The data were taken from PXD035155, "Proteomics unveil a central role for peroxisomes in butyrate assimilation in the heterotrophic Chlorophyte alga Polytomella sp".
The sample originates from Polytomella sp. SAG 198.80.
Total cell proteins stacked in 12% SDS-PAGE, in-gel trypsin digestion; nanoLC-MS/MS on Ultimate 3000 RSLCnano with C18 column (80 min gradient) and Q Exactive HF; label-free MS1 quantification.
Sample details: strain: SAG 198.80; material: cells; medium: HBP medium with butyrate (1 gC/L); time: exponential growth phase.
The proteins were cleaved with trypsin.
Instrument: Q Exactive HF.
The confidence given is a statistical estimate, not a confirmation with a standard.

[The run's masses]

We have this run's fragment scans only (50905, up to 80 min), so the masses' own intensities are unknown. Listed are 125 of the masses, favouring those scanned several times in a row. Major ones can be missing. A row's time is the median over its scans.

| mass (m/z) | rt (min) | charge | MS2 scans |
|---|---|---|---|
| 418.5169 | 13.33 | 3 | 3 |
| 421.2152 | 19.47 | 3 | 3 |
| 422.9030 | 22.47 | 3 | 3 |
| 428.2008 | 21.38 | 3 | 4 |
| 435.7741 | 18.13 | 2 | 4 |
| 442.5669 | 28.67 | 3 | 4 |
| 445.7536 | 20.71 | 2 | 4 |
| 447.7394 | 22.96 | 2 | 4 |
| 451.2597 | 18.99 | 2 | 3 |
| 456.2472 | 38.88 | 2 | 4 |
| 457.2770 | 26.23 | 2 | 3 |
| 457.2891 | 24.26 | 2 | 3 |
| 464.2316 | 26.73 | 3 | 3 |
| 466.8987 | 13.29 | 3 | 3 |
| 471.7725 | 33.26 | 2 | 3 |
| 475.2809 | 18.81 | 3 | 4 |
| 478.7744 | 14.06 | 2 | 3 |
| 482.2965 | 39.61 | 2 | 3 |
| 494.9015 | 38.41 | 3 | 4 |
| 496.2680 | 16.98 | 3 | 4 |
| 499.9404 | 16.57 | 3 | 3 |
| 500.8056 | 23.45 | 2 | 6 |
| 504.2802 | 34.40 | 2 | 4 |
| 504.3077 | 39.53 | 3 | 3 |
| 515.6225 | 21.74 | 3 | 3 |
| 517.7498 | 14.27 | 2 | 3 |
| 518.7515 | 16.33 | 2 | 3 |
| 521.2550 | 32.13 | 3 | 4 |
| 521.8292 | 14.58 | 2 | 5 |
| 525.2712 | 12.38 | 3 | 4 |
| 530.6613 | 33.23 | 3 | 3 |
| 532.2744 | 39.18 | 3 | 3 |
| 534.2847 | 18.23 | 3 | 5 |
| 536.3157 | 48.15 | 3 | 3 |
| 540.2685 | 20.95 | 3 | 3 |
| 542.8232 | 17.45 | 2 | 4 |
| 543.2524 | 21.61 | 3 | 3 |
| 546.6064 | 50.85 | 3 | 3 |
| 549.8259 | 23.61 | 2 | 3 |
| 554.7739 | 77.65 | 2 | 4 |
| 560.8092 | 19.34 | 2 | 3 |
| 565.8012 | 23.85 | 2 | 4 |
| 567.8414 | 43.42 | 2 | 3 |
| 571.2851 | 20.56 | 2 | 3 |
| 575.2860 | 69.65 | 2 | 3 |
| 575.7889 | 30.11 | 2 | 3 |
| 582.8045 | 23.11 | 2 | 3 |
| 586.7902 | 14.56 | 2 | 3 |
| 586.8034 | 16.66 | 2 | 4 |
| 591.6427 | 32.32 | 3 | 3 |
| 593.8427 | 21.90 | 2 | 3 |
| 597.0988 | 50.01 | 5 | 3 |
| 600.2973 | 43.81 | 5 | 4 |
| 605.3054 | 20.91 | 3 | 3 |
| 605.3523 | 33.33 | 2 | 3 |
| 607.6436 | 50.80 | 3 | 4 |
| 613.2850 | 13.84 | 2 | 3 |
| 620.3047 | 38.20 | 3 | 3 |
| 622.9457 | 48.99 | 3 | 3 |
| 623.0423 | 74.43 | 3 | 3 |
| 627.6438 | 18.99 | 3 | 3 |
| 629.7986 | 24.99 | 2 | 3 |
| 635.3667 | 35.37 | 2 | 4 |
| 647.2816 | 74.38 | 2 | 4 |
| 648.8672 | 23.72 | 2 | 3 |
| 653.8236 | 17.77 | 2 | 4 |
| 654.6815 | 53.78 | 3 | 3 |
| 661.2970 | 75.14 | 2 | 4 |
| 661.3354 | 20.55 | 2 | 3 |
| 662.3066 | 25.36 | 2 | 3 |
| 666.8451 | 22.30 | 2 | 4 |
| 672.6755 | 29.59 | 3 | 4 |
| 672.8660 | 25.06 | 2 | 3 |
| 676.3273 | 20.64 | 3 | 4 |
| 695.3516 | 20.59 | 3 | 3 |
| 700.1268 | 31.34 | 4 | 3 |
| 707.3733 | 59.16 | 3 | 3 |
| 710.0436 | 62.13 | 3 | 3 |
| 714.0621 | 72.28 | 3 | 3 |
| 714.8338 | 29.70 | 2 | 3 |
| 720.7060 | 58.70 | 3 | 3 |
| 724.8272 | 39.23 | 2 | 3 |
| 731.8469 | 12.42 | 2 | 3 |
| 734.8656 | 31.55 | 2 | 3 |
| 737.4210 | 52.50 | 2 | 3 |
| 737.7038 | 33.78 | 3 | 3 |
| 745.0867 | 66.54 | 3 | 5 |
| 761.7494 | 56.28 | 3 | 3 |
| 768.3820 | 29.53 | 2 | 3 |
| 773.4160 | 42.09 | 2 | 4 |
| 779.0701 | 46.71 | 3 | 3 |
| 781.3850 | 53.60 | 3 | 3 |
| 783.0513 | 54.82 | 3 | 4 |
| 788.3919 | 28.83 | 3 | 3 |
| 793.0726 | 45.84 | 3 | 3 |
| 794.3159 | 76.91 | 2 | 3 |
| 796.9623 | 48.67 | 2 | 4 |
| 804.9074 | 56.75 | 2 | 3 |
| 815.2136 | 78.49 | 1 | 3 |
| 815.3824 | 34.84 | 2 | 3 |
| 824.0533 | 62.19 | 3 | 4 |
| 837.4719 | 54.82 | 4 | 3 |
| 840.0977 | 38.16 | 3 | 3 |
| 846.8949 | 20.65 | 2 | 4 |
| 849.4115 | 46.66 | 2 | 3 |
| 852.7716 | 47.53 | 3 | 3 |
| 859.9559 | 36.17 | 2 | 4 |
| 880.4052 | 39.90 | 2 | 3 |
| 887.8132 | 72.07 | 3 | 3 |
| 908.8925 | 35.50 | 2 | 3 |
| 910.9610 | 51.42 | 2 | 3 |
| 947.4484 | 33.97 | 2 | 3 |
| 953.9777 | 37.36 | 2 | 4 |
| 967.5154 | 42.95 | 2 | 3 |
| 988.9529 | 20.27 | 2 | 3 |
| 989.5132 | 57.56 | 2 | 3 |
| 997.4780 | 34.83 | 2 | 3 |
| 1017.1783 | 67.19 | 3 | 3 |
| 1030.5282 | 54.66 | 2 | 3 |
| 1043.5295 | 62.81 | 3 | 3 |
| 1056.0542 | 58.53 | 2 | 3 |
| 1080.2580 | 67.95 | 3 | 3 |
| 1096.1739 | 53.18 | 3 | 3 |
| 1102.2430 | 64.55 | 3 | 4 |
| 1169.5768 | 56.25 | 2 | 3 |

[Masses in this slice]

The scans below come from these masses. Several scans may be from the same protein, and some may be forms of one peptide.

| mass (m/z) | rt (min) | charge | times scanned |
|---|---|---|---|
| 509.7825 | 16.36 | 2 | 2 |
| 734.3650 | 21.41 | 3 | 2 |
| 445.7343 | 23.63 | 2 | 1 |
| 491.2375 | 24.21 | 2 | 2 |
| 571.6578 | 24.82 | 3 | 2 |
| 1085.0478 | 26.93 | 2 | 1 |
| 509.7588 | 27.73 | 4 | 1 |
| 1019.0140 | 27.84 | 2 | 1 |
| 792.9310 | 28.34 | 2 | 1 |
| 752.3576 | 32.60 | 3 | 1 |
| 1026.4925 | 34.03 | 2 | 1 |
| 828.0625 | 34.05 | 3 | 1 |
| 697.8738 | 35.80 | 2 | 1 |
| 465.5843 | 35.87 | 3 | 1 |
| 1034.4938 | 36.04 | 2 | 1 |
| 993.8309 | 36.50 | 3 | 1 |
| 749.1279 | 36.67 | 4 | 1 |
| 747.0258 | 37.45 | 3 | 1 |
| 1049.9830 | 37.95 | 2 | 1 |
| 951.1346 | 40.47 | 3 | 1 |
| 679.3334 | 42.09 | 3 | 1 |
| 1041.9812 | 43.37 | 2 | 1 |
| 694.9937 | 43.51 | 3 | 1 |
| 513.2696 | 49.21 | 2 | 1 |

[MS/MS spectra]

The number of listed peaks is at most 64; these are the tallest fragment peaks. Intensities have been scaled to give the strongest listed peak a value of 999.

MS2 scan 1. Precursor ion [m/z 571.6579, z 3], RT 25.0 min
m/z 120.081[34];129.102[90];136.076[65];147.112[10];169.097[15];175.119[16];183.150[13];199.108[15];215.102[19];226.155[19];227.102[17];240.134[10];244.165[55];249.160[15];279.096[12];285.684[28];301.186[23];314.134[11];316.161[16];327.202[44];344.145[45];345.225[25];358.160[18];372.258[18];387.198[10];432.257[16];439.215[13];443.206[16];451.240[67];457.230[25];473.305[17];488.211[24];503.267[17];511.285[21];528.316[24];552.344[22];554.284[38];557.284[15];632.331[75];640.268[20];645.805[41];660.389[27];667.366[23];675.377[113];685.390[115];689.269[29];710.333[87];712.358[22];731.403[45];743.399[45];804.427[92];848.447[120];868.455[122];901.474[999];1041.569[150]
Best candidate: KVVDELKPEFNLGPK, 0.99
From: Guanine nucleotide-binding protein subunit beta-like protein (PPAR00522_LOCUS1000, A0A7S0UK89, Polytomella parva)
Fragment annotation: {"y8": 901.474, "y6": 675.377, "y7": 804.427, "y1-H2O": 129.102, "y8^2": 451.240, "y2": 244.165, "y13^2": 743.399, "int VDE": 344.145, "b5-NH3": 554.284, "imm. F": 120.081, "int VDEL": 457.230, "int PEFN": 488.211, "y5": 528.316, "b6-NH3": 667.366, "y3": 301.186, "y5-NH3": 511.285, "y2-H2O": 226.155, "int VD": 215.102, "int DEL": 358.160, "int PE": 227.102, "int PE-CO": 199.108, "y1": 147.112}

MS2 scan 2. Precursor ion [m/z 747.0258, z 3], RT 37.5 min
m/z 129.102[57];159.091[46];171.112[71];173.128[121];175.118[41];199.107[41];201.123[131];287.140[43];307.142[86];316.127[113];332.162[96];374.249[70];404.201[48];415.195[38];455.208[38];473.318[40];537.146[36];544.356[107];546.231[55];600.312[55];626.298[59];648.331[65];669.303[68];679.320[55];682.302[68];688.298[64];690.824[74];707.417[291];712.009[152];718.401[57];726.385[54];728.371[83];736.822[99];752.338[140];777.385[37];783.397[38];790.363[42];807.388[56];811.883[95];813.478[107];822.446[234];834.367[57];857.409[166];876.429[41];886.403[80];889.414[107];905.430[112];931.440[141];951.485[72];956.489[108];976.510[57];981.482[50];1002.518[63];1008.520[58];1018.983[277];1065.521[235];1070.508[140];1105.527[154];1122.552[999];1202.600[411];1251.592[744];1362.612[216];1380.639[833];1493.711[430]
Best candidate: SIMVWEIEEGNEDYAVAKR, 0.99
From: Guanine nucleotide-binding protein subunit beta-like protein (PPAR00522_LOCUS1000, A0A7S0UK89, Polytomella parva)
Fragment annotation: {"y10": 1122.552, "y12": 1380.639, "y11": 1251.592, "y13": 1493.711, "y6": 707.417, "y9": 1065.521, "y7": 822.446, "y12-H2O": 1362.612, "y10-NH3": 1105.527, "b2": 201.123, "a2": 173.128, "int WE": 316.127, "y5": 544.356, "b3": 332.162, "y14^2": 811.883, "y12^2": 690.824, "y8": 951.485, "int AV": 171.112, "y3": 374.249, "y12-NH3^2": 682.302, "y11^2": 626.298, "imm. W": 159.091, "y1": 175.118, "y4": 473.318, "int VWE": 415.195}

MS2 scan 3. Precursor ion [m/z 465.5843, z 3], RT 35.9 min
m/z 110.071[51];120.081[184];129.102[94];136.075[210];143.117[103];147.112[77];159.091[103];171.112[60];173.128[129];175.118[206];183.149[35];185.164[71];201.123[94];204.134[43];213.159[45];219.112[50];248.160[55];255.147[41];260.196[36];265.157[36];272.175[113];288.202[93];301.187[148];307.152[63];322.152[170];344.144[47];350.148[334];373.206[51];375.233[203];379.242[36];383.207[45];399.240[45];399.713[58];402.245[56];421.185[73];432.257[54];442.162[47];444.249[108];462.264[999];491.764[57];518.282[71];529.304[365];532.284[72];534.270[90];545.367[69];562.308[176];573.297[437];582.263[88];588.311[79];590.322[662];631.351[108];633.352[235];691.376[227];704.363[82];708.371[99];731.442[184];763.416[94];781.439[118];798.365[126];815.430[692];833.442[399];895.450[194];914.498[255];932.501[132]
Best candidate: YWLVAATQSSIR, 0.99
From: Guanine nucleotide-binding protein subunit beta-like protein (PPAR00522_LOCUS1000, A0A7S0UK89, Polytomella parva)
Fragment annotation: {"y4": 462.264, "y8-H2O": 815.430, "y5": 590.322, "y5-NH3": 573.297, "y8": 833.442, "b2": 350.148, "y9-H2O": 914.498, "y6": 691.376, "imm. Y": 136.075, "y1": 175.118, "y3": 375.233, "b4": 562.308, "a2": 322.152, "y9": 932.501, "int SI-CO": 173.128, "y4-H2O": 444.249, "imm. W": 159.091, "int VA-CO": 143.117, "int SI": 201.123, "y2": 288.202, "b6": 704.363, "int LV-CO": 185.164, "int VA": 171.112, "int WLV": 399.240, "int LV": 213.159}

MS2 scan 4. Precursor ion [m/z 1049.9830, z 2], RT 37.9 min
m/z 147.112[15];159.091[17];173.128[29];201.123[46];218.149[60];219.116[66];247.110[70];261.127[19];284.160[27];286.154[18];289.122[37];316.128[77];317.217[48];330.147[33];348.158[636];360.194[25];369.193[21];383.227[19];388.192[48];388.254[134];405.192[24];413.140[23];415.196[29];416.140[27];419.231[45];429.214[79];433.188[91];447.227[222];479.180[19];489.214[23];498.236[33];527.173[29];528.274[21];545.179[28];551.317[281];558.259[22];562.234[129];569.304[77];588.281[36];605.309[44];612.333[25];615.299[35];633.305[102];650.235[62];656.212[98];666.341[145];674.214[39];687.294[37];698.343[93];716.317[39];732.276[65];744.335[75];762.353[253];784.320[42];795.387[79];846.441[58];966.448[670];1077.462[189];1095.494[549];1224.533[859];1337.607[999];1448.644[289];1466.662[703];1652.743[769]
Best candidate: SIM[Oxidation]VWEIEEGNEDYAVAK, 0.99
From: Guanine nucleotide-binding protein subunit beta-like protein (PPAR00522_LOCUS1000, A0A7S0UK89, Polytomella parva)
Fragment annotation: {"y12": 1337.607, "y11": 1224.533, "y14": 1652.743, "y13": 1466.662, "y9": 966.448, "b3": 348.158, "y10": 1095.494, "y13-H2O": 1448.644, "y5": 551.317, "b6": 762.353, "b4": 447.227, "y6": 666.341, "y4": 388.254, "int M[Oxidation]VWE": 562.234, "b5": 633.305, "int M[Oxidation]VW": 433.188, "y7": 795.387, "b4-H2O": 429.214, "b5-CH4SO": 569.304, "int WE": 316.128, "b6-H2O": 744.335, "int M[Oxidation]V": 247.110, "int M[Oxidation]V-CO": 219.116, "y2": 218.149, "y3": 317.217, "b2": 201.123, "a4": 419.231, "a5": 605.309, "b5-H2O": 615.299, "b3-H2O": 330.147, "a2": 173.128, "int VWE": 415.196, "int GNED": 416.140, "b3-CH4SO": 284.160, "int IM[Oxidation]V": 360.194, "int WEIE": 558.259, "b4-CH4SO": 383.227, "int IM[Oxidation]": 261.127, "int VW": 286.154, "imm. W": 159.091, "y1": 147.112}

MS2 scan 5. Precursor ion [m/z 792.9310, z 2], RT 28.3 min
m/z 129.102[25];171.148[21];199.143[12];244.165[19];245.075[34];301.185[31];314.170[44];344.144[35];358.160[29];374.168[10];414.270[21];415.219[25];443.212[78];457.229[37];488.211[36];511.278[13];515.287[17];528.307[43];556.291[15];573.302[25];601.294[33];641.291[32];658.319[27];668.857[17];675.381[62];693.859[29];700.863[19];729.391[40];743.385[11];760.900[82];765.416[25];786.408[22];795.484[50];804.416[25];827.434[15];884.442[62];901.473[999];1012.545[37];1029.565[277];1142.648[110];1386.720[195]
Relative to scan 1, this peptide measures about 128.10 Da lighter. Recurring here: scan 1's y2, y3, y5, y6, y7 and y8.
Best candidate: VVDELKPEFNLGPK, 0.99
From: Guanine nucleotide-binding protein subunit beta-like protein (PPAR00522_LOCUS1000, A0A7S0UK89, Polytomella parva)
Fragment annotation: {"y8": 901.473, "y9": 1029.565, "y12": 1386.720, "y10": 1142.648, "b4": 443.212, "y6": 675.381, "y8-NH3": 884.442, "b3": 314.170, "y5": 528.307, "y9-NH3": 1012.545, "int VDEL": 457.229, "int PEFN": 488.211, "int VDE": 344.144, "int DE": 245.075, "int PEFNL": 601.294, "y3": 301.185, "int DEL": 358.160, "y12^2": 693.859, "int PEFNLG": 658.319, "a4": 415.219, "y1-H2O": 129.102, "y7": 804.416, "y7-H2O": 786.408, "a2": 171.148, "y4": 414.270, "y2": 244.165, "y9^2": 515.287, "b5": 556.291, "y5-NH3": 511.278, "b2": 199.143, "int PEF": 374.168}

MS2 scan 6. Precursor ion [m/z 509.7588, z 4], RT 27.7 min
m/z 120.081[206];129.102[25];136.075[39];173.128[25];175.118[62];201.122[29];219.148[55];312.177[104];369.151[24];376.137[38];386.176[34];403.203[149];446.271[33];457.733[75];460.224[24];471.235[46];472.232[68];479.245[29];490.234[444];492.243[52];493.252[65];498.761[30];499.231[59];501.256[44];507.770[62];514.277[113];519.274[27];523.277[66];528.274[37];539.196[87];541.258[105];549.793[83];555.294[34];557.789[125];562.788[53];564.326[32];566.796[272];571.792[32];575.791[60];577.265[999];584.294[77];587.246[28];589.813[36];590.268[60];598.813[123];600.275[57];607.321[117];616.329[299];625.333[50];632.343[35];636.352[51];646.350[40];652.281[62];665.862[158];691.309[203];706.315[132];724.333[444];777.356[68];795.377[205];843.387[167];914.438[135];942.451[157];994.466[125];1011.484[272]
Best candidate: FVDHTKDVLSVAFSSNNR, 0.99
From: Guanine nucleotide-binding protein subunit beta-like protein (PPAR00522_LOCUS1000, A0A7S0UK89, Polytomella parva)
Fragment annotation: {"y5": 577.265, "y6": 724.333, "y4": 490.234, "imm. F": 120.081, "y7": 795.377, "b7": 843.387, "y3": 403.203, "y6-H2O": 706.315, "y7-H2O": 777.356, "y1": 175.118, "b4": 499.231, "b5": 600.275, "a2": 219.148, "b10-H2O^2": 562.788, "a4": 471.235, "b9^2": 528.274, "y3-NH3": 386.176, "b10^2": 571.792, "int LS": 201.122, "b9-H2O^2": 519.274, "int LS-CO": 173.128}

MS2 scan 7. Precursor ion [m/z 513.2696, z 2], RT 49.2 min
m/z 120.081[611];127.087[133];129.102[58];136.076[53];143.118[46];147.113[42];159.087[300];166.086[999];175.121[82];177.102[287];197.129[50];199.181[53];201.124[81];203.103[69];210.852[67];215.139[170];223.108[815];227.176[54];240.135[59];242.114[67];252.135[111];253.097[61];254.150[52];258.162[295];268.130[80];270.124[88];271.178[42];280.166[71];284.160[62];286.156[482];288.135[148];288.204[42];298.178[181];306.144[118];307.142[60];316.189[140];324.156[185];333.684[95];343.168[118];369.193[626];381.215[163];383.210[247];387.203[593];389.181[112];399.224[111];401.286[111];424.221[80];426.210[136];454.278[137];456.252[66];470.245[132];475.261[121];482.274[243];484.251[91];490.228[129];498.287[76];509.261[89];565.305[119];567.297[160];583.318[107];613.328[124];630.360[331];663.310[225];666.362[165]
Best candidate: VWTITTTGF, 0.98
From: Guanine nucleotide-binding protein subunit beta-like protein (PPAR00522_LOCUS1000, A0A7S0UK89, Polytomella parva)
Fragment annotation: {"y1": 166.086, "y2": 223.108, "b3-H2O": 369.193, "imm. F": 120.081, "b3": 387.203, "b2": 286.156, "a2": 258.162, "b4-H2O": 482.274, "y3": 324.156, "int TIT-H2O": 298.178, "int TI": 215.139, "int WT": 288.135, "int TIT": 316.189, "y3-H2O": 306.144, "int WT-H2O": 270.124, "int TT": 203.103, "int TI-H2O": 197.129}

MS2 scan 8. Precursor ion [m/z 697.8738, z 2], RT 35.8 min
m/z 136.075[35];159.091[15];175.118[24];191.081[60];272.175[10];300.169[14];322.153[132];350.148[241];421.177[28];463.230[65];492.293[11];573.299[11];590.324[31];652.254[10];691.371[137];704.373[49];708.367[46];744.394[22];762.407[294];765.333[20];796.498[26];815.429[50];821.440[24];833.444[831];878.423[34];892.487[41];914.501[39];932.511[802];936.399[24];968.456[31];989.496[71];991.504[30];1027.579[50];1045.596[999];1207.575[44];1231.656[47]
Same neutral mass as scan 3, at another charge and at about the same time. Recurring here: that scan's b2, b6, y1, y5, y6, y8 and y9.
Best candidate: YWLVAATQSSIR, 0.99
From: Guanine nucleotide-binding protein subunit beta-like protein (PPAR00522_LOCUS1000, A0A7S0UK89, Polytomella parva)
Fragment annotation: {"y10": 1045.596, "y8": 833.444, "y9": 932.511, "y7": 762.407, "b2": 350.148, "y6": 691.371, "a2": 322.153, "b3": 463.230, "y10-H2O": 1027.579, "y8-H2O": 815.429, "b6": 704.373, "y9-H2O": 914.501, "imm. Y": 136.075, "y5": 590.324, "y1": 175.118, "y7-H2O": 744.394, "imm. W": 159.091, "int WL": 300.169, "y5-NH3": 573.299, "int WL-CO": 272.175}

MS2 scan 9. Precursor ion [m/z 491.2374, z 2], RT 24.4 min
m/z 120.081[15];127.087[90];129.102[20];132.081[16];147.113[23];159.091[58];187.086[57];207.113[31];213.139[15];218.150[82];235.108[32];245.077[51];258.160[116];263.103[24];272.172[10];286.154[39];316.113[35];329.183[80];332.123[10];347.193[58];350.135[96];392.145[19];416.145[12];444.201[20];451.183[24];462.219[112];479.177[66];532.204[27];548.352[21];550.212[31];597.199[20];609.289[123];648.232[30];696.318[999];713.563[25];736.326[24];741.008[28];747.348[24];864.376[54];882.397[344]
Best candidate: VWSFDEAK, 0.99
From: Guanine nucleotide-binding protein subunit beta-like protein (PPAR00522_LOCUS1000, A0A7S0UK89, Polytomella parva)
Fragment annotation: {"y6": 696.318, "y7": 882.397, "y5": 609.289, "a2": 258.160, "y4": 462.219, "int SFD": 350.135, "y2": 218.150, "y3-H2O": 329.183, "int SFDE": 479.177, "imm. W": 159.091, "y3": 347.193, "int DE": 245.077, "b2": 286.154, "int DEA": 316.113, "int SF": 235.108, "int SF-CO": 207.113, "int FD": 263.103, "y1": 147.113, "y1-H2O": 129.102, "int FDE": 392.145, "imm. F": 120.081, "int SFD-H2O": 332.123}

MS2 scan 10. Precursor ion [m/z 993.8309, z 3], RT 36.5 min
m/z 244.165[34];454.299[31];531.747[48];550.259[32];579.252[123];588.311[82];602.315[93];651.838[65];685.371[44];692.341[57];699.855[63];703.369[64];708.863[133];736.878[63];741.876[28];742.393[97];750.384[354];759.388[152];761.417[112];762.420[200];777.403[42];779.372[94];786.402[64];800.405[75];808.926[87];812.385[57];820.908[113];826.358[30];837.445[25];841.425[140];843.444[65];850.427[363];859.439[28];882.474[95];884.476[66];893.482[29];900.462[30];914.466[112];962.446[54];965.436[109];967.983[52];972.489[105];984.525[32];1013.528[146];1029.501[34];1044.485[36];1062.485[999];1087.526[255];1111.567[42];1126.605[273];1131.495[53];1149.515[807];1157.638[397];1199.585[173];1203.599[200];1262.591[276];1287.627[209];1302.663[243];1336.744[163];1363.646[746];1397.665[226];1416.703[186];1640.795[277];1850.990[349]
Best candidate: KLFDLAGHTGYVNTVTISPDASLC[Carbamidomethyl]ASGGK, 0.90
From: Guanine nucleotide-binding protein subunit beta-like protein (PPAR00522_LOCUS1000, A0A7S0UK89, Polytomella parva)
Fragment annotation: {"y11": 1062.485, "y12": 1149.515, "y14": 1363.646, "b16-H2O^2": 850.427, "b14-H2O^2": 750.384, "y13": 1262.591, "b12": 1302.663, "y26-NH3^2": 1287.627, "b11": 1203.599, "b13": 1416.703, "b14^2": 759.388, "b13^2": 708.863, "y6": 579.252, "y10": 965.436, "b8": 882.474, "y8": 779.372, "b11^2": 602.315, "b15^2": 808.926, "b15-NH3^2": 800.405, "b12^2": 651.838, "b13-H2O^2": 699.855, "y7": 692.341, "y12-H2O": 1131.495, "y11^2": 531.747, "y11-H2O": 1044.485, "b16^2": 859.439}

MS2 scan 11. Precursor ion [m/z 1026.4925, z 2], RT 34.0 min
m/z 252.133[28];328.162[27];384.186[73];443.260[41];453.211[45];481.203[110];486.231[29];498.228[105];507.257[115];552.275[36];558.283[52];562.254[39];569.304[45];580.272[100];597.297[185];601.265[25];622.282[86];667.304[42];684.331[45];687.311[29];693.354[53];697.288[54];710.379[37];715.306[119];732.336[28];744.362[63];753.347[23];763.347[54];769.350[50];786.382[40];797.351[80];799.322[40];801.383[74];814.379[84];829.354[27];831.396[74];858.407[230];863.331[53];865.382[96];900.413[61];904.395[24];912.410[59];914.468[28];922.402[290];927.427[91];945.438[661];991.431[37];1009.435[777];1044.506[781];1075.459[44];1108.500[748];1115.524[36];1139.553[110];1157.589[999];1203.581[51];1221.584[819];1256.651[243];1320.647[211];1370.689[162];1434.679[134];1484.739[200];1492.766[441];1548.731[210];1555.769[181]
Best candidate: FSPTANNVIVSGGWDNM[Oxidation]VK, 0.99
From: Guanine nucleotide-binding protein subunit beta-like protein (PPAR00522_LOCUS1000, A0A7S0UK89, Polytomella parva)
Fragment annotation: {"y11-CH4SO": 1157.589, "y11": 1221.584, "y10-CH4SO": 1044.506, "y9": 1009.435, "y10": 1108.500, "y9-CH4SO": 945.438, "y8": 922.402, "y12-CH4SO": 1256.651, "y8-CH4SO": 858.407, "y12": 1320.647, "y14": 1548.731, "y14-CH4SO": 1484.739, "int PTANNV": 597.297, "y15-CH4SO": 1555.769, "y13-CH4SO": 1370.689, "y13": 1434.679, "b7-NH3": 715.306, "y4": 507.257, "int PTANN": 498.228, "y7": 865.382, "y5": 622.282, "y15-H2O^2": 801.383, "b8": 831.396, "int PTAN": 384.186, "y6-CH4SO": 744.362, "y5-CH4SO": 558.283, "y11-H2O": 1203.581, "y4-CH4SO": 443.260, "y9-H2O": 991.431, "b5-H2O": 486.231, "int NNV": 328.162, "b6-NH3": 601.265, "y8-H2O": 904.395}

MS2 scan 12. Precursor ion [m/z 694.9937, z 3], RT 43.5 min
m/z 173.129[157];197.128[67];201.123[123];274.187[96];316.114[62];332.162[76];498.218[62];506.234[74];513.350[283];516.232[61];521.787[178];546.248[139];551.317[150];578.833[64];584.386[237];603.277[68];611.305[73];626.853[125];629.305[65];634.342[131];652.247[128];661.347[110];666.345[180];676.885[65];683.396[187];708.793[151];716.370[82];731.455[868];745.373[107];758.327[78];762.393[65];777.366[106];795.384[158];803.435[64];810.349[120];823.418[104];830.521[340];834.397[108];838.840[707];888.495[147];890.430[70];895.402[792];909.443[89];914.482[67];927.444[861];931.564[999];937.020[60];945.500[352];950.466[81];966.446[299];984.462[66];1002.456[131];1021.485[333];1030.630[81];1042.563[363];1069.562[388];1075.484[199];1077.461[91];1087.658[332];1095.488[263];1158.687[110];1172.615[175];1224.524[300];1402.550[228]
Against scan 4, this peptide measures about 15.99 Da lighter. Shared peaks include that scan's b2, y5, y6, y7, y9, y10 and y11. Moved by the same mass: that scan's b3 to 332.162.
Best candidate: SIMVWEIEEGNEDYAVAK, 0.90
From: Guanine nucleotide-binding protein subunit beta-like protein (PPAR00522_LOCUS1000, A0A7S0UK89, Polytomella parva)
Fragment annotation: {"y11": 1224.524, "y9": 966.446, "y10": 1095.488, "y6": 666.345, "y7": 795.384, "a2": 173.129, "y5": 551.317, "b2": 201.123, "y7-H2O": 777.366, "b3": 332.162}

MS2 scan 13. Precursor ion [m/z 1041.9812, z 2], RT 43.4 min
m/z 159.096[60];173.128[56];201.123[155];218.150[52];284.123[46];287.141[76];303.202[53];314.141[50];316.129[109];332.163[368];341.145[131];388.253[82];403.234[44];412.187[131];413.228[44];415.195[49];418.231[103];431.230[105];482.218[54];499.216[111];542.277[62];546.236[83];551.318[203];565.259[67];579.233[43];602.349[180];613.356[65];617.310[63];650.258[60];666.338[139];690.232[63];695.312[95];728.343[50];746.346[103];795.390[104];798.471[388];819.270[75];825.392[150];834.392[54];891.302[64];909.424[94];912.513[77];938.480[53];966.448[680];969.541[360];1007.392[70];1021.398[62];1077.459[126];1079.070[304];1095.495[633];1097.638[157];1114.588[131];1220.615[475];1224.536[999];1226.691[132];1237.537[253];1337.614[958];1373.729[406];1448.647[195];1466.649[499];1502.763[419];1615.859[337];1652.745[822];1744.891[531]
Same neutral mass as scan 12, at another charge and at about the same time. The peaks in common include scan 12's b2, b3, y5, y6, y7, y9, y10 and y11.
Best candidate: SIMVWEIEEGNEDYAVAK, 0.99
From: Guanine nucleotide-binding protein subunit beta-like protein (PPAR00522_LOCUS1000, A0A7S0UK89, Polytomella parva)
Fragment annotation: {"y11": 1224.536, "y12": 1337.614, "y14": 1652.745, "y9": 966.448, "y10": 1095.495, "y13": 1466.649, "b3": 332.163, "y5": 551.318, "y13-H2O": 1448.647, "b2": 201.123, "y6": 666.338, "int WE": 316.129, "b4": 431.230, "y7": 795.390, "b6": 746.346, "y8": 909.424, "int MVWE": 546.236, "y4": 388.253, "b5": 617.310, "a2": 173.128, "y2": 218.150, "b6-H2O": 728.343, "int VWE": 415.195, "b4-H2O": 413.228, "a4": 403.234}
Likely co-fragmented peptide: SVSPENAPDAPTTIEIEFEKGNPVAIDGVK, 3+, precursor 1042.19. Ions: y3 303.202, y4 418.231, y6 602.349, y8 798.471, y9 912.513, y10 969.541, y15 1615.859

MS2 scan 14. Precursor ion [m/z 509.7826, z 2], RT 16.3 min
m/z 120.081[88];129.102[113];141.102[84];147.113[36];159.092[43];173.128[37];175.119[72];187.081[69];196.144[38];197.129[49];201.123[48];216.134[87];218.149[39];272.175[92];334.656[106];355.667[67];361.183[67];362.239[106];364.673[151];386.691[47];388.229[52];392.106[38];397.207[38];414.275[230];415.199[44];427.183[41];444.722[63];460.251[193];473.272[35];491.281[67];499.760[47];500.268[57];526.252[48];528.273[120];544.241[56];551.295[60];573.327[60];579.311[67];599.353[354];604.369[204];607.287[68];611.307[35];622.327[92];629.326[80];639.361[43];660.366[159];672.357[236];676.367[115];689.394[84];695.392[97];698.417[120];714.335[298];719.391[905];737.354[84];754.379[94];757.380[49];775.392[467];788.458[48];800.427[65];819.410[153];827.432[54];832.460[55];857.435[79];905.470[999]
Best candidate: IWDLESKK, 0.99
From: Guanine nucleotide-binding protein subunit beta-like protein (PPAR00522_LOCUS1000, A0A7S0UK89, Polytomella parva)
Fragment annotation: {"y7": 905.470, "y6": 719.391, "y5": 604.369, "b4": 528.273, "y1-H2O": 129.102, "y3": 362.239, "a2": 272.175, "y4": 491.281, "y7-NH3^2": 444.722, "int WDLE": 544.241, "b3": 415.199, "imm. W": 159.092, "y1": 147.113, "y4-H2O": 473.272}

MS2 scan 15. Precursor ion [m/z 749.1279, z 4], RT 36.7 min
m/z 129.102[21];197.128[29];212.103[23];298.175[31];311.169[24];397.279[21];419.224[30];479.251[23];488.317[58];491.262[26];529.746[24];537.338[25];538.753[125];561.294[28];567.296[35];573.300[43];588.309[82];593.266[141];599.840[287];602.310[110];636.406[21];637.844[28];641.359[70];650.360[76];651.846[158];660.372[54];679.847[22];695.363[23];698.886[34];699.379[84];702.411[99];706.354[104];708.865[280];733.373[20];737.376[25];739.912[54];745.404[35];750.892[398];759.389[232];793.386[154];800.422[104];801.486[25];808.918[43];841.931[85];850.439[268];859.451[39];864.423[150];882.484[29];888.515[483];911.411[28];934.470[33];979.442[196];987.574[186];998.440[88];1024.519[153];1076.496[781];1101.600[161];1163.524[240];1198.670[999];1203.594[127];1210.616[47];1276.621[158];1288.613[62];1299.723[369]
Compared with scan 10, this peptide measures about 14.01 Da heavier. Recurring here: scan 10's b8, b11, b11^2, b12^2, b13^2, b14^2, b15^2 and b16^2. Shifted by that mass: that scan's y6 to 593.266, y7 to 706.354, y8 to 793.386, y10 to 979.442, y11 to 1076.496.
Best candidate: KLFDLAGHTGYVNTVTISPDASLC[Propionamide]ASGGK, 0.70; anything else, 0.30
From: Guanine nucleotide-binding protein subunit beta-like protein (PPAR00522_LOCUS1000, A0A7S0UK89, Polytomella parva), if the peptide is right
Fragment annotation: {"y11": 1076.496, "b13^2": 708.865, "b16-H2O^2": 850.439, "y12": 1163.524, "b14^2": 759.389, "y10": 979.442, "b12^2": 651.846, "y13": 1276.621, "y8": 793.386, "y9": 864.423, "y6": 593.266, "b11": 1203.594, "y11^2": 538.753, "b11^2": 602.310, "y7": 706.354, "b15-NH3^2": 800.422, "b15^2": 808.918, "b16^3": 573.300, "b16^2": 859.451, "int ISP": 298.175, "y5": 419.224, "b8": 882.484, "y11-H2O^2": 529.746, "y1-H2O": 129.102}

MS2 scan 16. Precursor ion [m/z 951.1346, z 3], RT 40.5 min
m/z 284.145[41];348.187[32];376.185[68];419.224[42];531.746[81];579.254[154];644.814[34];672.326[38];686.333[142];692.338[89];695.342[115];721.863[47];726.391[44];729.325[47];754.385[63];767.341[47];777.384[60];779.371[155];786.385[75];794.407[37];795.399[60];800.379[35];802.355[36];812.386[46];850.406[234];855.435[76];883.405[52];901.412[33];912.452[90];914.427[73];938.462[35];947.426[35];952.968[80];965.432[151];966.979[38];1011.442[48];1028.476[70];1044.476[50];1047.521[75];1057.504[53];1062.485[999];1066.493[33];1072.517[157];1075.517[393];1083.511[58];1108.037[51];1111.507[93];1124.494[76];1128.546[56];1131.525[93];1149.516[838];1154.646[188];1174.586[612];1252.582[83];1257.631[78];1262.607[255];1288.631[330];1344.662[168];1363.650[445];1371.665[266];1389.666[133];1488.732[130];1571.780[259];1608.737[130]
Relative to scan 10, this peptide measures about 128.09 Da lighter. The peaks in common include scan 10's y7, y8, y10, y11, y11^2, y12, y13 and y14. Moved by the same mass, divided by the ion's charge: that scan's b8 to 754.385 (b7 here), b11 to 1075.517 (b10 here), b12 to 1174.586 (b11 here), b13 to 1288.631 (b12 here), b13^2 to 644.814 (b12^2 here).
Best candidate: LFDLAGHTGYVNTVTISPDASLC[Carbamidomethyl]ASGGK, 0.99
From: Guanine nucleotide-binding protein subunit beta-like protein (PPAR00522_LOCUS1000, A0A7S0UK89, Polytomella parva)
Fragment annotation: {"y11": 1062.485, "y12": 1149.516, "b11": 1174.586, "y14": 1363.650, "b10": 1075.517, "b12": 1288.631, "b13-H2O": 1371.665, "b15-H2O": 1571.780, "y13": 1262.607, "y9": 850.406, "y8": 779.371, "y6": 579.254, "y10": 965.432, "b13-H2O^2": 686.333, "b13": 1389.666, "b14": 1488.732, "b13^2": 695.342, "b9": 912.452, "y7": 692.338, "y11^2": 531.746, "b8": 855.435, "a10": 1047.521, "b3": 376.185, "b7": 754.385, "b15^2": 795.399, "b10-H2O": 1057.504, "y11-H2O": 1044.476, "a7": 726.391, "y5": 419.224, "y10-H2O": 947.426, "b12^2": 644.814, "y4": 348.187}

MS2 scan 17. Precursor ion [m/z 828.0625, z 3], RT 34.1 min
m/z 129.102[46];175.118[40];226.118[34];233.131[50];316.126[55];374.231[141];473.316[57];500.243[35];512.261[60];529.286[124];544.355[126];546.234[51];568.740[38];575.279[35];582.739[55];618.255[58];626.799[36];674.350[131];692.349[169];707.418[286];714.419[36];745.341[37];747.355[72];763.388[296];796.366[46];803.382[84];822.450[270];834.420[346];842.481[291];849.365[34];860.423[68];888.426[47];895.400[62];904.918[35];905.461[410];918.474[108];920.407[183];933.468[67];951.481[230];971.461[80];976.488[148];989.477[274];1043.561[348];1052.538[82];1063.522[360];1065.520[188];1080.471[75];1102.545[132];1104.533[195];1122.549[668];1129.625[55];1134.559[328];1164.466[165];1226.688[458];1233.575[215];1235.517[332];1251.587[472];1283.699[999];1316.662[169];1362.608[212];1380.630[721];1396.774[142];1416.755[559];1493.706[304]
Against scan 2, this peptide measures about 243.11 Da heavier. Recurring here: scan 2's y6, y7, y8, y9, y10, y11, y12 and y13. Shifted by that mass: scan 2's b3 to 575.279 (b5 here).
Best candidate: DKSIMVWEIEEGNEDYAVAKR, 0.90
From: Guanine nucleotide-binding protein subunit beta-like protein (PPAR00522_LOCUS1000, A0A7S0UK89, Polytomella parva)
Fragment annotation: {"y12": 1380.630, "y10": 1122.549, "y11": 1251.587, "y13": 1493.706, "y6": 707.418, "b8": 989.477, "y7": 822.450, "y8": 951.481, "y11-H2O": 1233.575, "y12-H2O": 1362.608, "y10-H2O": 1104.533, "y9": 1065.520, "b9": 1102.545, "b6": 674.350, "y5": 544.355, "y14-NH3^2": 803.382, "b8-H2O": 971.461, "y13^2": 747.355, "b7": 860.423, "y8-H2O": 933.468, "y4": 473.316, "int WE": 316.126, "int MVWE": 546.234, "y1": 175.118, "y15^2": 904.918, "b5": 575.279, "b2-H2O": 226.118}

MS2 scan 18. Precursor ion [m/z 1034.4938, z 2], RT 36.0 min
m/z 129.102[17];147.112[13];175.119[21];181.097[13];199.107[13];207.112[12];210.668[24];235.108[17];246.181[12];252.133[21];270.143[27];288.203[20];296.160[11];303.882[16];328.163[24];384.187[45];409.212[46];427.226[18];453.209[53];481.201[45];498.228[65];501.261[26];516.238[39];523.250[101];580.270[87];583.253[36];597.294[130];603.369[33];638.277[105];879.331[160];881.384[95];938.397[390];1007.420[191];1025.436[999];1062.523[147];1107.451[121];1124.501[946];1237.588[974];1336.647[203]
Compared with scan 11, this peptide measures about 16.00 Da heavier. Moved by the same mass: that scan's y4 to 523.250, y5 to 638.277, y7 to 881.384, y8 to 938.397, y9 to 1025.436.
Best candidate: FSPTANNVIVSGGWDNM[Dioxidation]VK, 0.90
From: Guanine nucleotide-binding protein subunit beta-like protein (PPAR00522_LOCUS1000, A0A7S0UK89, Polytomella parva)
Fragment annotation: {"y9": 1025.436, "y11": 1237.588, "y10": 1124.501, "y8": 938.397, "y12": 1336.647, "y9-H2O": 1007.420, "int PTANNV": 597.294, "y5": 638.277, "y4": 523.250, "y7": 881.384, "int PTANN": 498.228, "y3": 409.212, "int PTAN": 384.187, "int PTA": 270.143, "int NNV": 328.163, "int PTA-H2O": 252.133, "b2": 235.108, "y1-H2O": 129.102, "y1": 147.112, "int PT": 199.107, "int PT-H2O": 181.097, "a2": 207.112, "y2": 246.181}

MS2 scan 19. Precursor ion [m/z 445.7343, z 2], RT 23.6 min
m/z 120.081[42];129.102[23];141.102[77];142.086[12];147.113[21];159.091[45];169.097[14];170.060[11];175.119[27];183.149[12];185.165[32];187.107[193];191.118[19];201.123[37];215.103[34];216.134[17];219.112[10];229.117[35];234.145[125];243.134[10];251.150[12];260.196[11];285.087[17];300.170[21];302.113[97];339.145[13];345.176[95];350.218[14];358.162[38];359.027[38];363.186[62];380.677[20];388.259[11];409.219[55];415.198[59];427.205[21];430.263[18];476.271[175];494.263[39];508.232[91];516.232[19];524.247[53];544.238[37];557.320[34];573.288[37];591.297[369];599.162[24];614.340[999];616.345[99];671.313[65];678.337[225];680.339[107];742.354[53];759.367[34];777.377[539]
Compared with scan 14, this peptide measures about 128.10 Da lighter. The peaks in common include that scan's b3 and y1. Shifted by that mass: scan 14's y3 to 234.145 (y2 here), y4 to 363.186 (y3 here), y5 to 476.271 (y4 here), y6 to 591.297 (y5 here), y7 to 777.377 (y6 here).
Best candidate: IWDLESK, 0.99
From: Guanine nucleotide-binding protein subunit beta-like protein (PPAR00522_LOCUS1000, A0A7S0UK89, Polytomella parva)
Fragment annotation: {"y6": 777.377, "y5": 591.297, "y4": 476.271, "y2": 234.145, "y3-H2O": 345.176, "y3": 363.186, "b3": 415.198, "imm. W": 159.091, "int DLE": 358.162, "int WDLE": 544.238, "y5-H2O": 573.288, "y6-H2O": 759.367, "y1-H2O": 129.102, "y1": 147.113, "b2": 300.170, "y6-NH3^2": 380.677, "y2-H2O": 216.134}

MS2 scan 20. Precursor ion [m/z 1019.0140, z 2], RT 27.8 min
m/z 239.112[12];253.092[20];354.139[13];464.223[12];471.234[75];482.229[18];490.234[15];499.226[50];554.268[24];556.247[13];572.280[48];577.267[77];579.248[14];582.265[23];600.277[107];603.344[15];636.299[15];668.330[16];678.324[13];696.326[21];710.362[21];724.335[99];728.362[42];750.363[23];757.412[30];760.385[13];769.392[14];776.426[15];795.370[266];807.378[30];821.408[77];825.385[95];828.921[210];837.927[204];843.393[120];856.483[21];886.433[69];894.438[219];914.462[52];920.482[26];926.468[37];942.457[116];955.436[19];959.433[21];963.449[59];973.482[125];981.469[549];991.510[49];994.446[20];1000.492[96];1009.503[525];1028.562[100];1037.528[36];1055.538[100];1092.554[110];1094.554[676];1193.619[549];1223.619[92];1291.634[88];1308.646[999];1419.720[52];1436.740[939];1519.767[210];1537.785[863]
Best candidate: FVDHTKDVLSVAFSSNNR as its M+1 isotope, 0.99
From: Guanine nucleotide-binding protein subunit beta-like protein (PPAR00522_LOCUS1000, A0A7S0UK89, Polytomella parva)
Fragment annotation: {"y12": 1308.646, "y13": 1436.740, "y14": 1537.785, "y10": 1094.554, "y9": 981.469, "y11": 1193.619, "p-H2O^2": 1009.503, "y7": 795.370, "y8": 894.438, "y15-H2O^2": 828.921, "y14-H2O": 1519.767, "y15^2": 837.927, "b7": 843.393, "b8": 942.457, "b5": 600.277, "b9": 1055.538, "y6": 724.335, "b7-H2O": 825.385, "y12-NH3": 1291.634, "y5": 577.267, "a4": 471.234, "y16-H2O^2": 886.433, "y9-H2O": 963.449, "a8": 914.462, "y13-NH3": 1419.720, "b4": 499.226, "a5": 572.280, "b6": 728.362, "b9-H2O": 1037.528, "b5-H2O": 582.265, "b6-H2O": 710.362, "int DH": 253.092, "y9-H2O^2": 482.229, "y4": 490.234, "y14^2": 769.392, "int DHT": 354.139, "y14-H2O^2": 760.385, "int HT": 239.112}

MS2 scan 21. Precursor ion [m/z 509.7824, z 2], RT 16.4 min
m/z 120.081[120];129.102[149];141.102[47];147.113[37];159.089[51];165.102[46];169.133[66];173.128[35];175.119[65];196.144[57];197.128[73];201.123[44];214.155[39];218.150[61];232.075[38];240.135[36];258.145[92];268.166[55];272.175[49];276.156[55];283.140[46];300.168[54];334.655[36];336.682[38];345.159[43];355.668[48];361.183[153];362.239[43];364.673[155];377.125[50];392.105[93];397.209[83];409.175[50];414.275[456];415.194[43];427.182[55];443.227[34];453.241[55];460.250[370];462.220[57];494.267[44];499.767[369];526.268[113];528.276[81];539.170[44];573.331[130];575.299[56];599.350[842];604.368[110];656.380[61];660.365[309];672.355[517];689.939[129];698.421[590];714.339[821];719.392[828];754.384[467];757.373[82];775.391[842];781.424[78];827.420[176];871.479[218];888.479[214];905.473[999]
The same precursor as scan 14 and at about the same time. Recurring here: that scan's b3, b4, y1, y3, y5, y6 and y7.
Best candidate: IWDLESKK, 0.99
From: Guanine nucleotide-binding protein subunit beta-like protein (PPAR00522_LOCUS1000, A0A7S0UK89, Polytomella parva)
Fragment annotation: {"y7": 905.473, "y6": 719.392, "y1-H2O": 129.102, "y5": 604.368, "b4": 528.276, "y7^2": 453.241, "b2": 300.168, "imm. W": 159.089, "a2": 272.175, "y3": 362.239, "b3": 415.194, "y1": 147.113}

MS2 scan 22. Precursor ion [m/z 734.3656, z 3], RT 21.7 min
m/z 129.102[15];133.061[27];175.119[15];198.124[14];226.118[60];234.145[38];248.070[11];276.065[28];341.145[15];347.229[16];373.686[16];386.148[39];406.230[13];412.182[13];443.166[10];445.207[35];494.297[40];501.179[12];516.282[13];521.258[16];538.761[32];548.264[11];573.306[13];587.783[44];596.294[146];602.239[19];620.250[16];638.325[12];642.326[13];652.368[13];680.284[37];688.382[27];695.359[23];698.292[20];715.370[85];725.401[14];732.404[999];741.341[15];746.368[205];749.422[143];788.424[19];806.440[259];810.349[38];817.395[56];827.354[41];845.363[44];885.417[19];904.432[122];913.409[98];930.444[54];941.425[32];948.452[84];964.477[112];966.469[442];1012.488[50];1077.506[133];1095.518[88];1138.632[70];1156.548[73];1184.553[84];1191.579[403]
Best candidate: ATLSGHAGW[Dioxidation]VTAISAPQDATSK, 0.90
From: Guanine nucleotide-binding protein subunit beta-like protein (PPAR00522_LOCUS1000, A0A7S0UK89, Polytomella parva)
Fragment annotation: {"y7": 746.368, "y9": 904.432, "b9": 913.409, "b11-H2O": 1095.518, "b12": 1184.553, "y8": 817.395, "b10": 1012.488, "y2": 234.145, "b8": 695.359, "a9": 885.417, "y5": 521.258, "y7^2": 373.686, "y1-H2O": 129.102, "y4": 406.230, "b7": 638.325, "b11-H2O^2": 548.264}

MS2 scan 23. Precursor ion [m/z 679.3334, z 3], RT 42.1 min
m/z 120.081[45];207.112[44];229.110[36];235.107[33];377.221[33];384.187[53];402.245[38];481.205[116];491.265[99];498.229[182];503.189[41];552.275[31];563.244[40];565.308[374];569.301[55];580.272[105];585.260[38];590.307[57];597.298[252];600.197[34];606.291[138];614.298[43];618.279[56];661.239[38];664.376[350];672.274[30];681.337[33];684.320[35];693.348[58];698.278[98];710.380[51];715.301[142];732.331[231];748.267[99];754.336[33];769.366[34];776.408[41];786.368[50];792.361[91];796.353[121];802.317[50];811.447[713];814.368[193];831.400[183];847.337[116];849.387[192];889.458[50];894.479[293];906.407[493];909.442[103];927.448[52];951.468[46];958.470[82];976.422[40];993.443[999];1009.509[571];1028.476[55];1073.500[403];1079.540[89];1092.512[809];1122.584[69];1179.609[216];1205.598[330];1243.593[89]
Relative to scan 11, the neutral mass is about 15.99 Da lighter. Shared peaks include scan 11's b8. Shifted by that mass: scan 11's y4 to 491.265, y5 to 606.291, y7 to 849.387, y8 to 906.407, y9 to 993.443.
Best candidate: FSPTANNVIVSGGWDNMVK, 0.99
From: Guanine nucleotide-binding protein subunit beta-like protein (PPAR00522_LOCUS1000, A0A7S0UK89, Polytomella parva)
Fragment annotation: {"y9": 993.443, "y10": 1092.512, "y8": 906.407, "y11": 1205.598, "int PTANNV": 597.298, "b7": 732.331, "b8-NH3": 814.368, "y7": 849.387, "b8": 831.400, "int PTANN": 498.229, "b7-NH3": 715.301, "y5": 606.291, "y4": 491.265, "y6": 792.361, "b6": 618.279, "int PTAN": 384.187, "b9-NH3": 927.448, "imm. F": 120.081, "a2": 207.112, "y9-NH3": 976.422, "y3": 377.221, "b2": 235.107}
Likely co-fragmented peptide: LGLDM[Oxidation]FVYQVR, 2+, precursor 678.85. Ions: y3 402.245, y4 565.308, y5 664.376, y6 811.447, y8 1073.500

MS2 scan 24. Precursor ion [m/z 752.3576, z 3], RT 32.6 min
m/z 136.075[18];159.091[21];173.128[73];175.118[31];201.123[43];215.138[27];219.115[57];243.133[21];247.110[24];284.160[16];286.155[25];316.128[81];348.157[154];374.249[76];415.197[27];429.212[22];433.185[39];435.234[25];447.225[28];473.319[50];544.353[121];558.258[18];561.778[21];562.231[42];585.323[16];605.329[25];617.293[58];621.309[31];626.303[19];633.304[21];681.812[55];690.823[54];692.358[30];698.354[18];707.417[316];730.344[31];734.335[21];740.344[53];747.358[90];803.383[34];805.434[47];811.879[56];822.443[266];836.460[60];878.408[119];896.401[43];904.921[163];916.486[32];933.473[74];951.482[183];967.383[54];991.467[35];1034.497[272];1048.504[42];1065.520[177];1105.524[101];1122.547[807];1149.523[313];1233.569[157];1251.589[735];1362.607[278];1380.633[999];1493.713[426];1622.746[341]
Against scan 2, the neutral mass is about 16.00 Da heavier. The peaks in common include that scan's y9, y10, y11, y11^2, y12, y12^2, y13 and y14^2. Moved by the same mass: that scan's b3 to 348.157.
Best candidate: SIM[Oxidation]VWEIEEGNEDYAVAKR, 0.99
From: Guanine nucleotide-binding protein subunit beta-like protein (PPAR00522_LOCUS1000, A0A7S0UK89, Polytomella parva)
Fragment annotation: {"y12": 1380.633, "y10": 1122.547, "y11": 1251.589, "y13": 1493.713, "y14": 1622.746, "y6": 707.417, "y7": 822.443, "y8": 951.482, "y9": 1065.520, "y15^2": 904.921, "y11-H2O": 1233.569, "b3": 348.157, "y5": 544.353, "y10-NH3": 1105.524, "y13^2": 747.358, "int WE": 316.128, "y3": 374.249, "y8-H2O": 933.473, "a2": 173.128, "y11-H2O^2": 617.293, "int M[Oxidation]V-CO": 219.115, "y14^2": 811.879, "y12-H2O^2": 681.812, "y12^2": 690.823, "y4": 473.319, "y15-NH3^2": 896.401, "b2": 201.123, "y9-NH3": 1048.504, "int M[Oxidation]VWE": 562.231, "int M[Oxidation]VW": 433.185, "y1": 175.118, "b4": 447.225, "int VWE": 415.197, "int EI-CO": 215.138, "int VW": 286.155, "int M[Oxidation]V": 247.110, "b4-H2O": 429.212, "imm. W": 159.091, "y10^2": 561.778, "b5": 633.304, "int EI": 243.133, "y11^2": 626.303, "imm. Y": 136.075, "b3-CH4SO": 284.160}

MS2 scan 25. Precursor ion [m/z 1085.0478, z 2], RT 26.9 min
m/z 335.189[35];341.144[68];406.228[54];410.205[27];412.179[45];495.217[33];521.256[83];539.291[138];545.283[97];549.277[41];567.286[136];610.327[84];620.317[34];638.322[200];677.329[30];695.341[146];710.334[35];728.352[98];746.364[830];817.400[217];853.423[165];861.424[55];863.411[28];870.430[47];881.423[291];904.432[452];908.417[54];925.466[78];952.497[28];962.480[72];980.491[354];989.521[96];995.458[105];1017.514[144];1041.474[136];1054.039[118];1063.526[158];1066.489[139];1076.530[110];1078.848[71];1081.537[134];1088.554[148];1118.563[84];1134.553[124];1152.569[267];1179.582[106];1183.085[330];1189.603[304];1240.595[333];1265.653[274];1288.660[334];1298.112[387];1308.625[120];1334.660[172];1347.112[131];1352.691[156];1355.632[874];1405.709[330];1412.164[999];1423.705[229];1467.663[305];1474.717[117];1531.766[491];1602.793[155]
Relative to scan 22, this peptide measures about 31.99 Da lighter. The peaks in common include scan 22's b7, y4, y5, y7, y8 and y9. Moved by the same mass: that scan's b9 to 881.423, b10 to 980.491, b12 to 1152.569.
Best candidate: ATLSGHAGWVTAISAPQDATSK, 0.99
From: Guanine nucleotide-binding protein subunit beta-like protein (PPAR00522_LOCUS1000, A0A7S0UK89, Polytomella parva)
Fragment annotation: {"y7": 746.364, "y15": 1531.766, "y9": 904.432, "b10": 980.491, "y13": 1288.660, "b15-H2O": 1405.709, "y12": 1189.603, "b9": 881.423, "b13": 1265.653, "b12": 1152.569, "y8": 817.400, "b7": 638.322, "a9": 853.423, "b11-H2O": 1063.526, "b14": 1352.691, "y16": 1602.793, "y11": 1088.554, "b8": 695.341, "y10": 1017.514, "a6": 539.291, "b6": 567.286, "b11": 1081.537, "b12-H2O": 1134.553, "p-NH3^2": 1076.530, "y7-H2O": 728.352, "a7": 610.327, "y5": 521.256, "b10-H2O": 962.480, "int PQD": 341.144, "y17-H2O^2": 861.424, "y4": 406.228, "y17^2": 870.430, "int APQD": 412.179, "b6-H2O": 549.277, "y3": 335.189, "b7-H2O": 620.317, "b8-H2O": 677.329, "a10": 952.497, "b9-H2O": 863.411}

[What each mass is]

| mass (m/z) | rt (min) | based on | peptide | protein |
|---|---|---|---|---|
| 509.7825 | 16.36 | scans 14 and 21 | IWDLESKK | Guanine nucleotide-binding protein subunit beta-like protein (A0A7S0UK89) |
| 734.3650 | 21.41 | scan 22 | ATLSGHAGW[Dioxidation]VTAISAPQDATSK | Guanine nucleotide-binding protein subunit beta-like protein (A0A7S0UK89) |
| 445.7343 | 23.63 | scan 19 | IWDLESK | Guanine nucleotide-binding protein subunit beta-like protein (A0A7S0UK89) |
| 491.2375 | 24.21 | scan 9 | VWSFDEAK | Guanine nucleotide-binding protein subunit beta-like protein (A0A7S0UK89) |
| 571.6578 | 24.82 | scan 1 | KVVDELKPEFNLGPK | Guanine nucleotide-binding protein subunit beta-like protein (A0A7S0UK89) |
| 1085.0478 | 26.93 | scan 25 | ATLSGHAGWVTAISAPQDATSK | Guanine nucleotide-binding protein subunit beta-like protein (A0A7S0UK89) |
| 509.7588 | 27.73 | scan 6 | FVDHTKDVLSVAFSSNNR | Guanine nucleotide-binding protein subunit beta-like protein (A0A7S0UK89) |
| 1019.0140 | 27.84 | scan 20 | FVDHTKDVLSVAFSSNNR as its M+1 isotope | Guanine nucleotide-binding protein subunit beta-like protein (A0A7S0UK89) |
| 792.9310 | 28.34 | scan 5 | VVDELKPEFNLGPK | Guanine nucleotide-binding protein subunit beta-like protein (A0A7S0UK89) |
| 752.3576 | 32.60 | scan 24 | SIM[Oxidation]VWEIEEGNEDYAVAKR | Guanine nucleotide-binding protein subunit beta-like protein (A0A7S0UK89) |
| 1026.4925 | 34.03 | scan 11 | FSPTANNVIVSGGWDNM[Oxidation]VK | Guanine nucleotide-binding protein subunit beta-like protein (A0A7S0UK89) |
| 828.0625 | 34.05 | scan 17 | DKSIMVWEIEEGNEDYAVAKR | Guanine nucleotide-binding protein subunit beta-like protein (A0A7S0UK89) |
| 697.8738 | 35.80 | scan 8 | YWLVAATQSSIR | Guanine nucleotide-binding protein subunit beta-like protein (A0A7S0UK89) |
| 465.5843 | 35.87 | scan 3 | YWLVAATQSSIR | Guanine nucleotide-binding protein subunit beta-like protein (A0A7S0UK89) |
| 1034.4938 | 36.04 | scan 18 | FSPTANNVIVSGGWDNM[Dioxidation]VK | Guanine nucleotide-binding protein subunit beta-like protein (A0A7S0UK89) |
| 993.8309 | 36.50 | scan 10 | KLFDLAGHTGYVNTVTISPDASLC[Carbamidomethyl]ASGGK | Guanine nucleotide-binding protein subunit beta-like protein (A0A7S0UK89) |
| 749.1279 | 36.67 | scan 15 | KLFDLAGHTGYVNTVTISPDASLC[Propionamide]ASGGK (uncertain) | Guanine nucleotide-binding protein subunit beta-like protein (A0A7S0UK89), if the peptide is right |
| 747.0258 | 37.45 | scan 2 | SIMVWEIEEGNEDYAVAKR | Guanine nucleotide-binding protein subunit beta-like protein (A0A7S0UK89) |
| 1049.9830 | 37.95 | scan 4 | SIM[Oxidation]VWEIEEGNEDYAVAK | Guanine nucleotide-binding protein subunit beta-like protein (A0A7S0UK89) |
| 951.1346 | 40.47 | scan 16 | LFDLAGHTGYVNTVTISPDASLC[Carbamidomethyl]ASGGK | Guanine nucleotide-binding protein subunit beta-like protein (A0A7S0UK89) |
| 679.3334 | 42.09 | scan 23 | FSPTANNVIVSGGWDNMVK | Guanine nucleotide-binding protein subunit beta-like protein (A0A7S0UK89) |
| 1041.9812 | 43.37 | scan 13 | SIMVWEIEEGNEDYAVAK | Guanine nucleotide-binding protein subunit beta-like protein (A0A7S0UK89) |
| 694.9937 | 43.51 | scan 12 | SIMVWEIEEGNEDYAVAK | Guanine nucleotide-binding protein subunit beta-like protein (A0A7S0UK89) |
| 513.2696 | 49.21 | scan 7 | VWTITTTGF | Guanine nucleotide-binding protein subunit beta-like protein (A0A7S0UK89) |

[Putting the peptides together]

- Scans 1, 2, 3, 4, 5, 6, 7, 8, 9, 10, 11, 12, 13, 14, 16, 17, 18, 19, 20, 21, 22, 23, 24 and 25: 15 peptides of Guanine nucleotide-binding protein subunit beta-like protein (PPAR00522_LOCUS1000, A0A7S0UK89, Polytomella parva). These scans cover residues 9-30, 38-58, 102-119, 159-214, 248-281 and 310-318 of its 318 residues. Scan 15 may belong here too.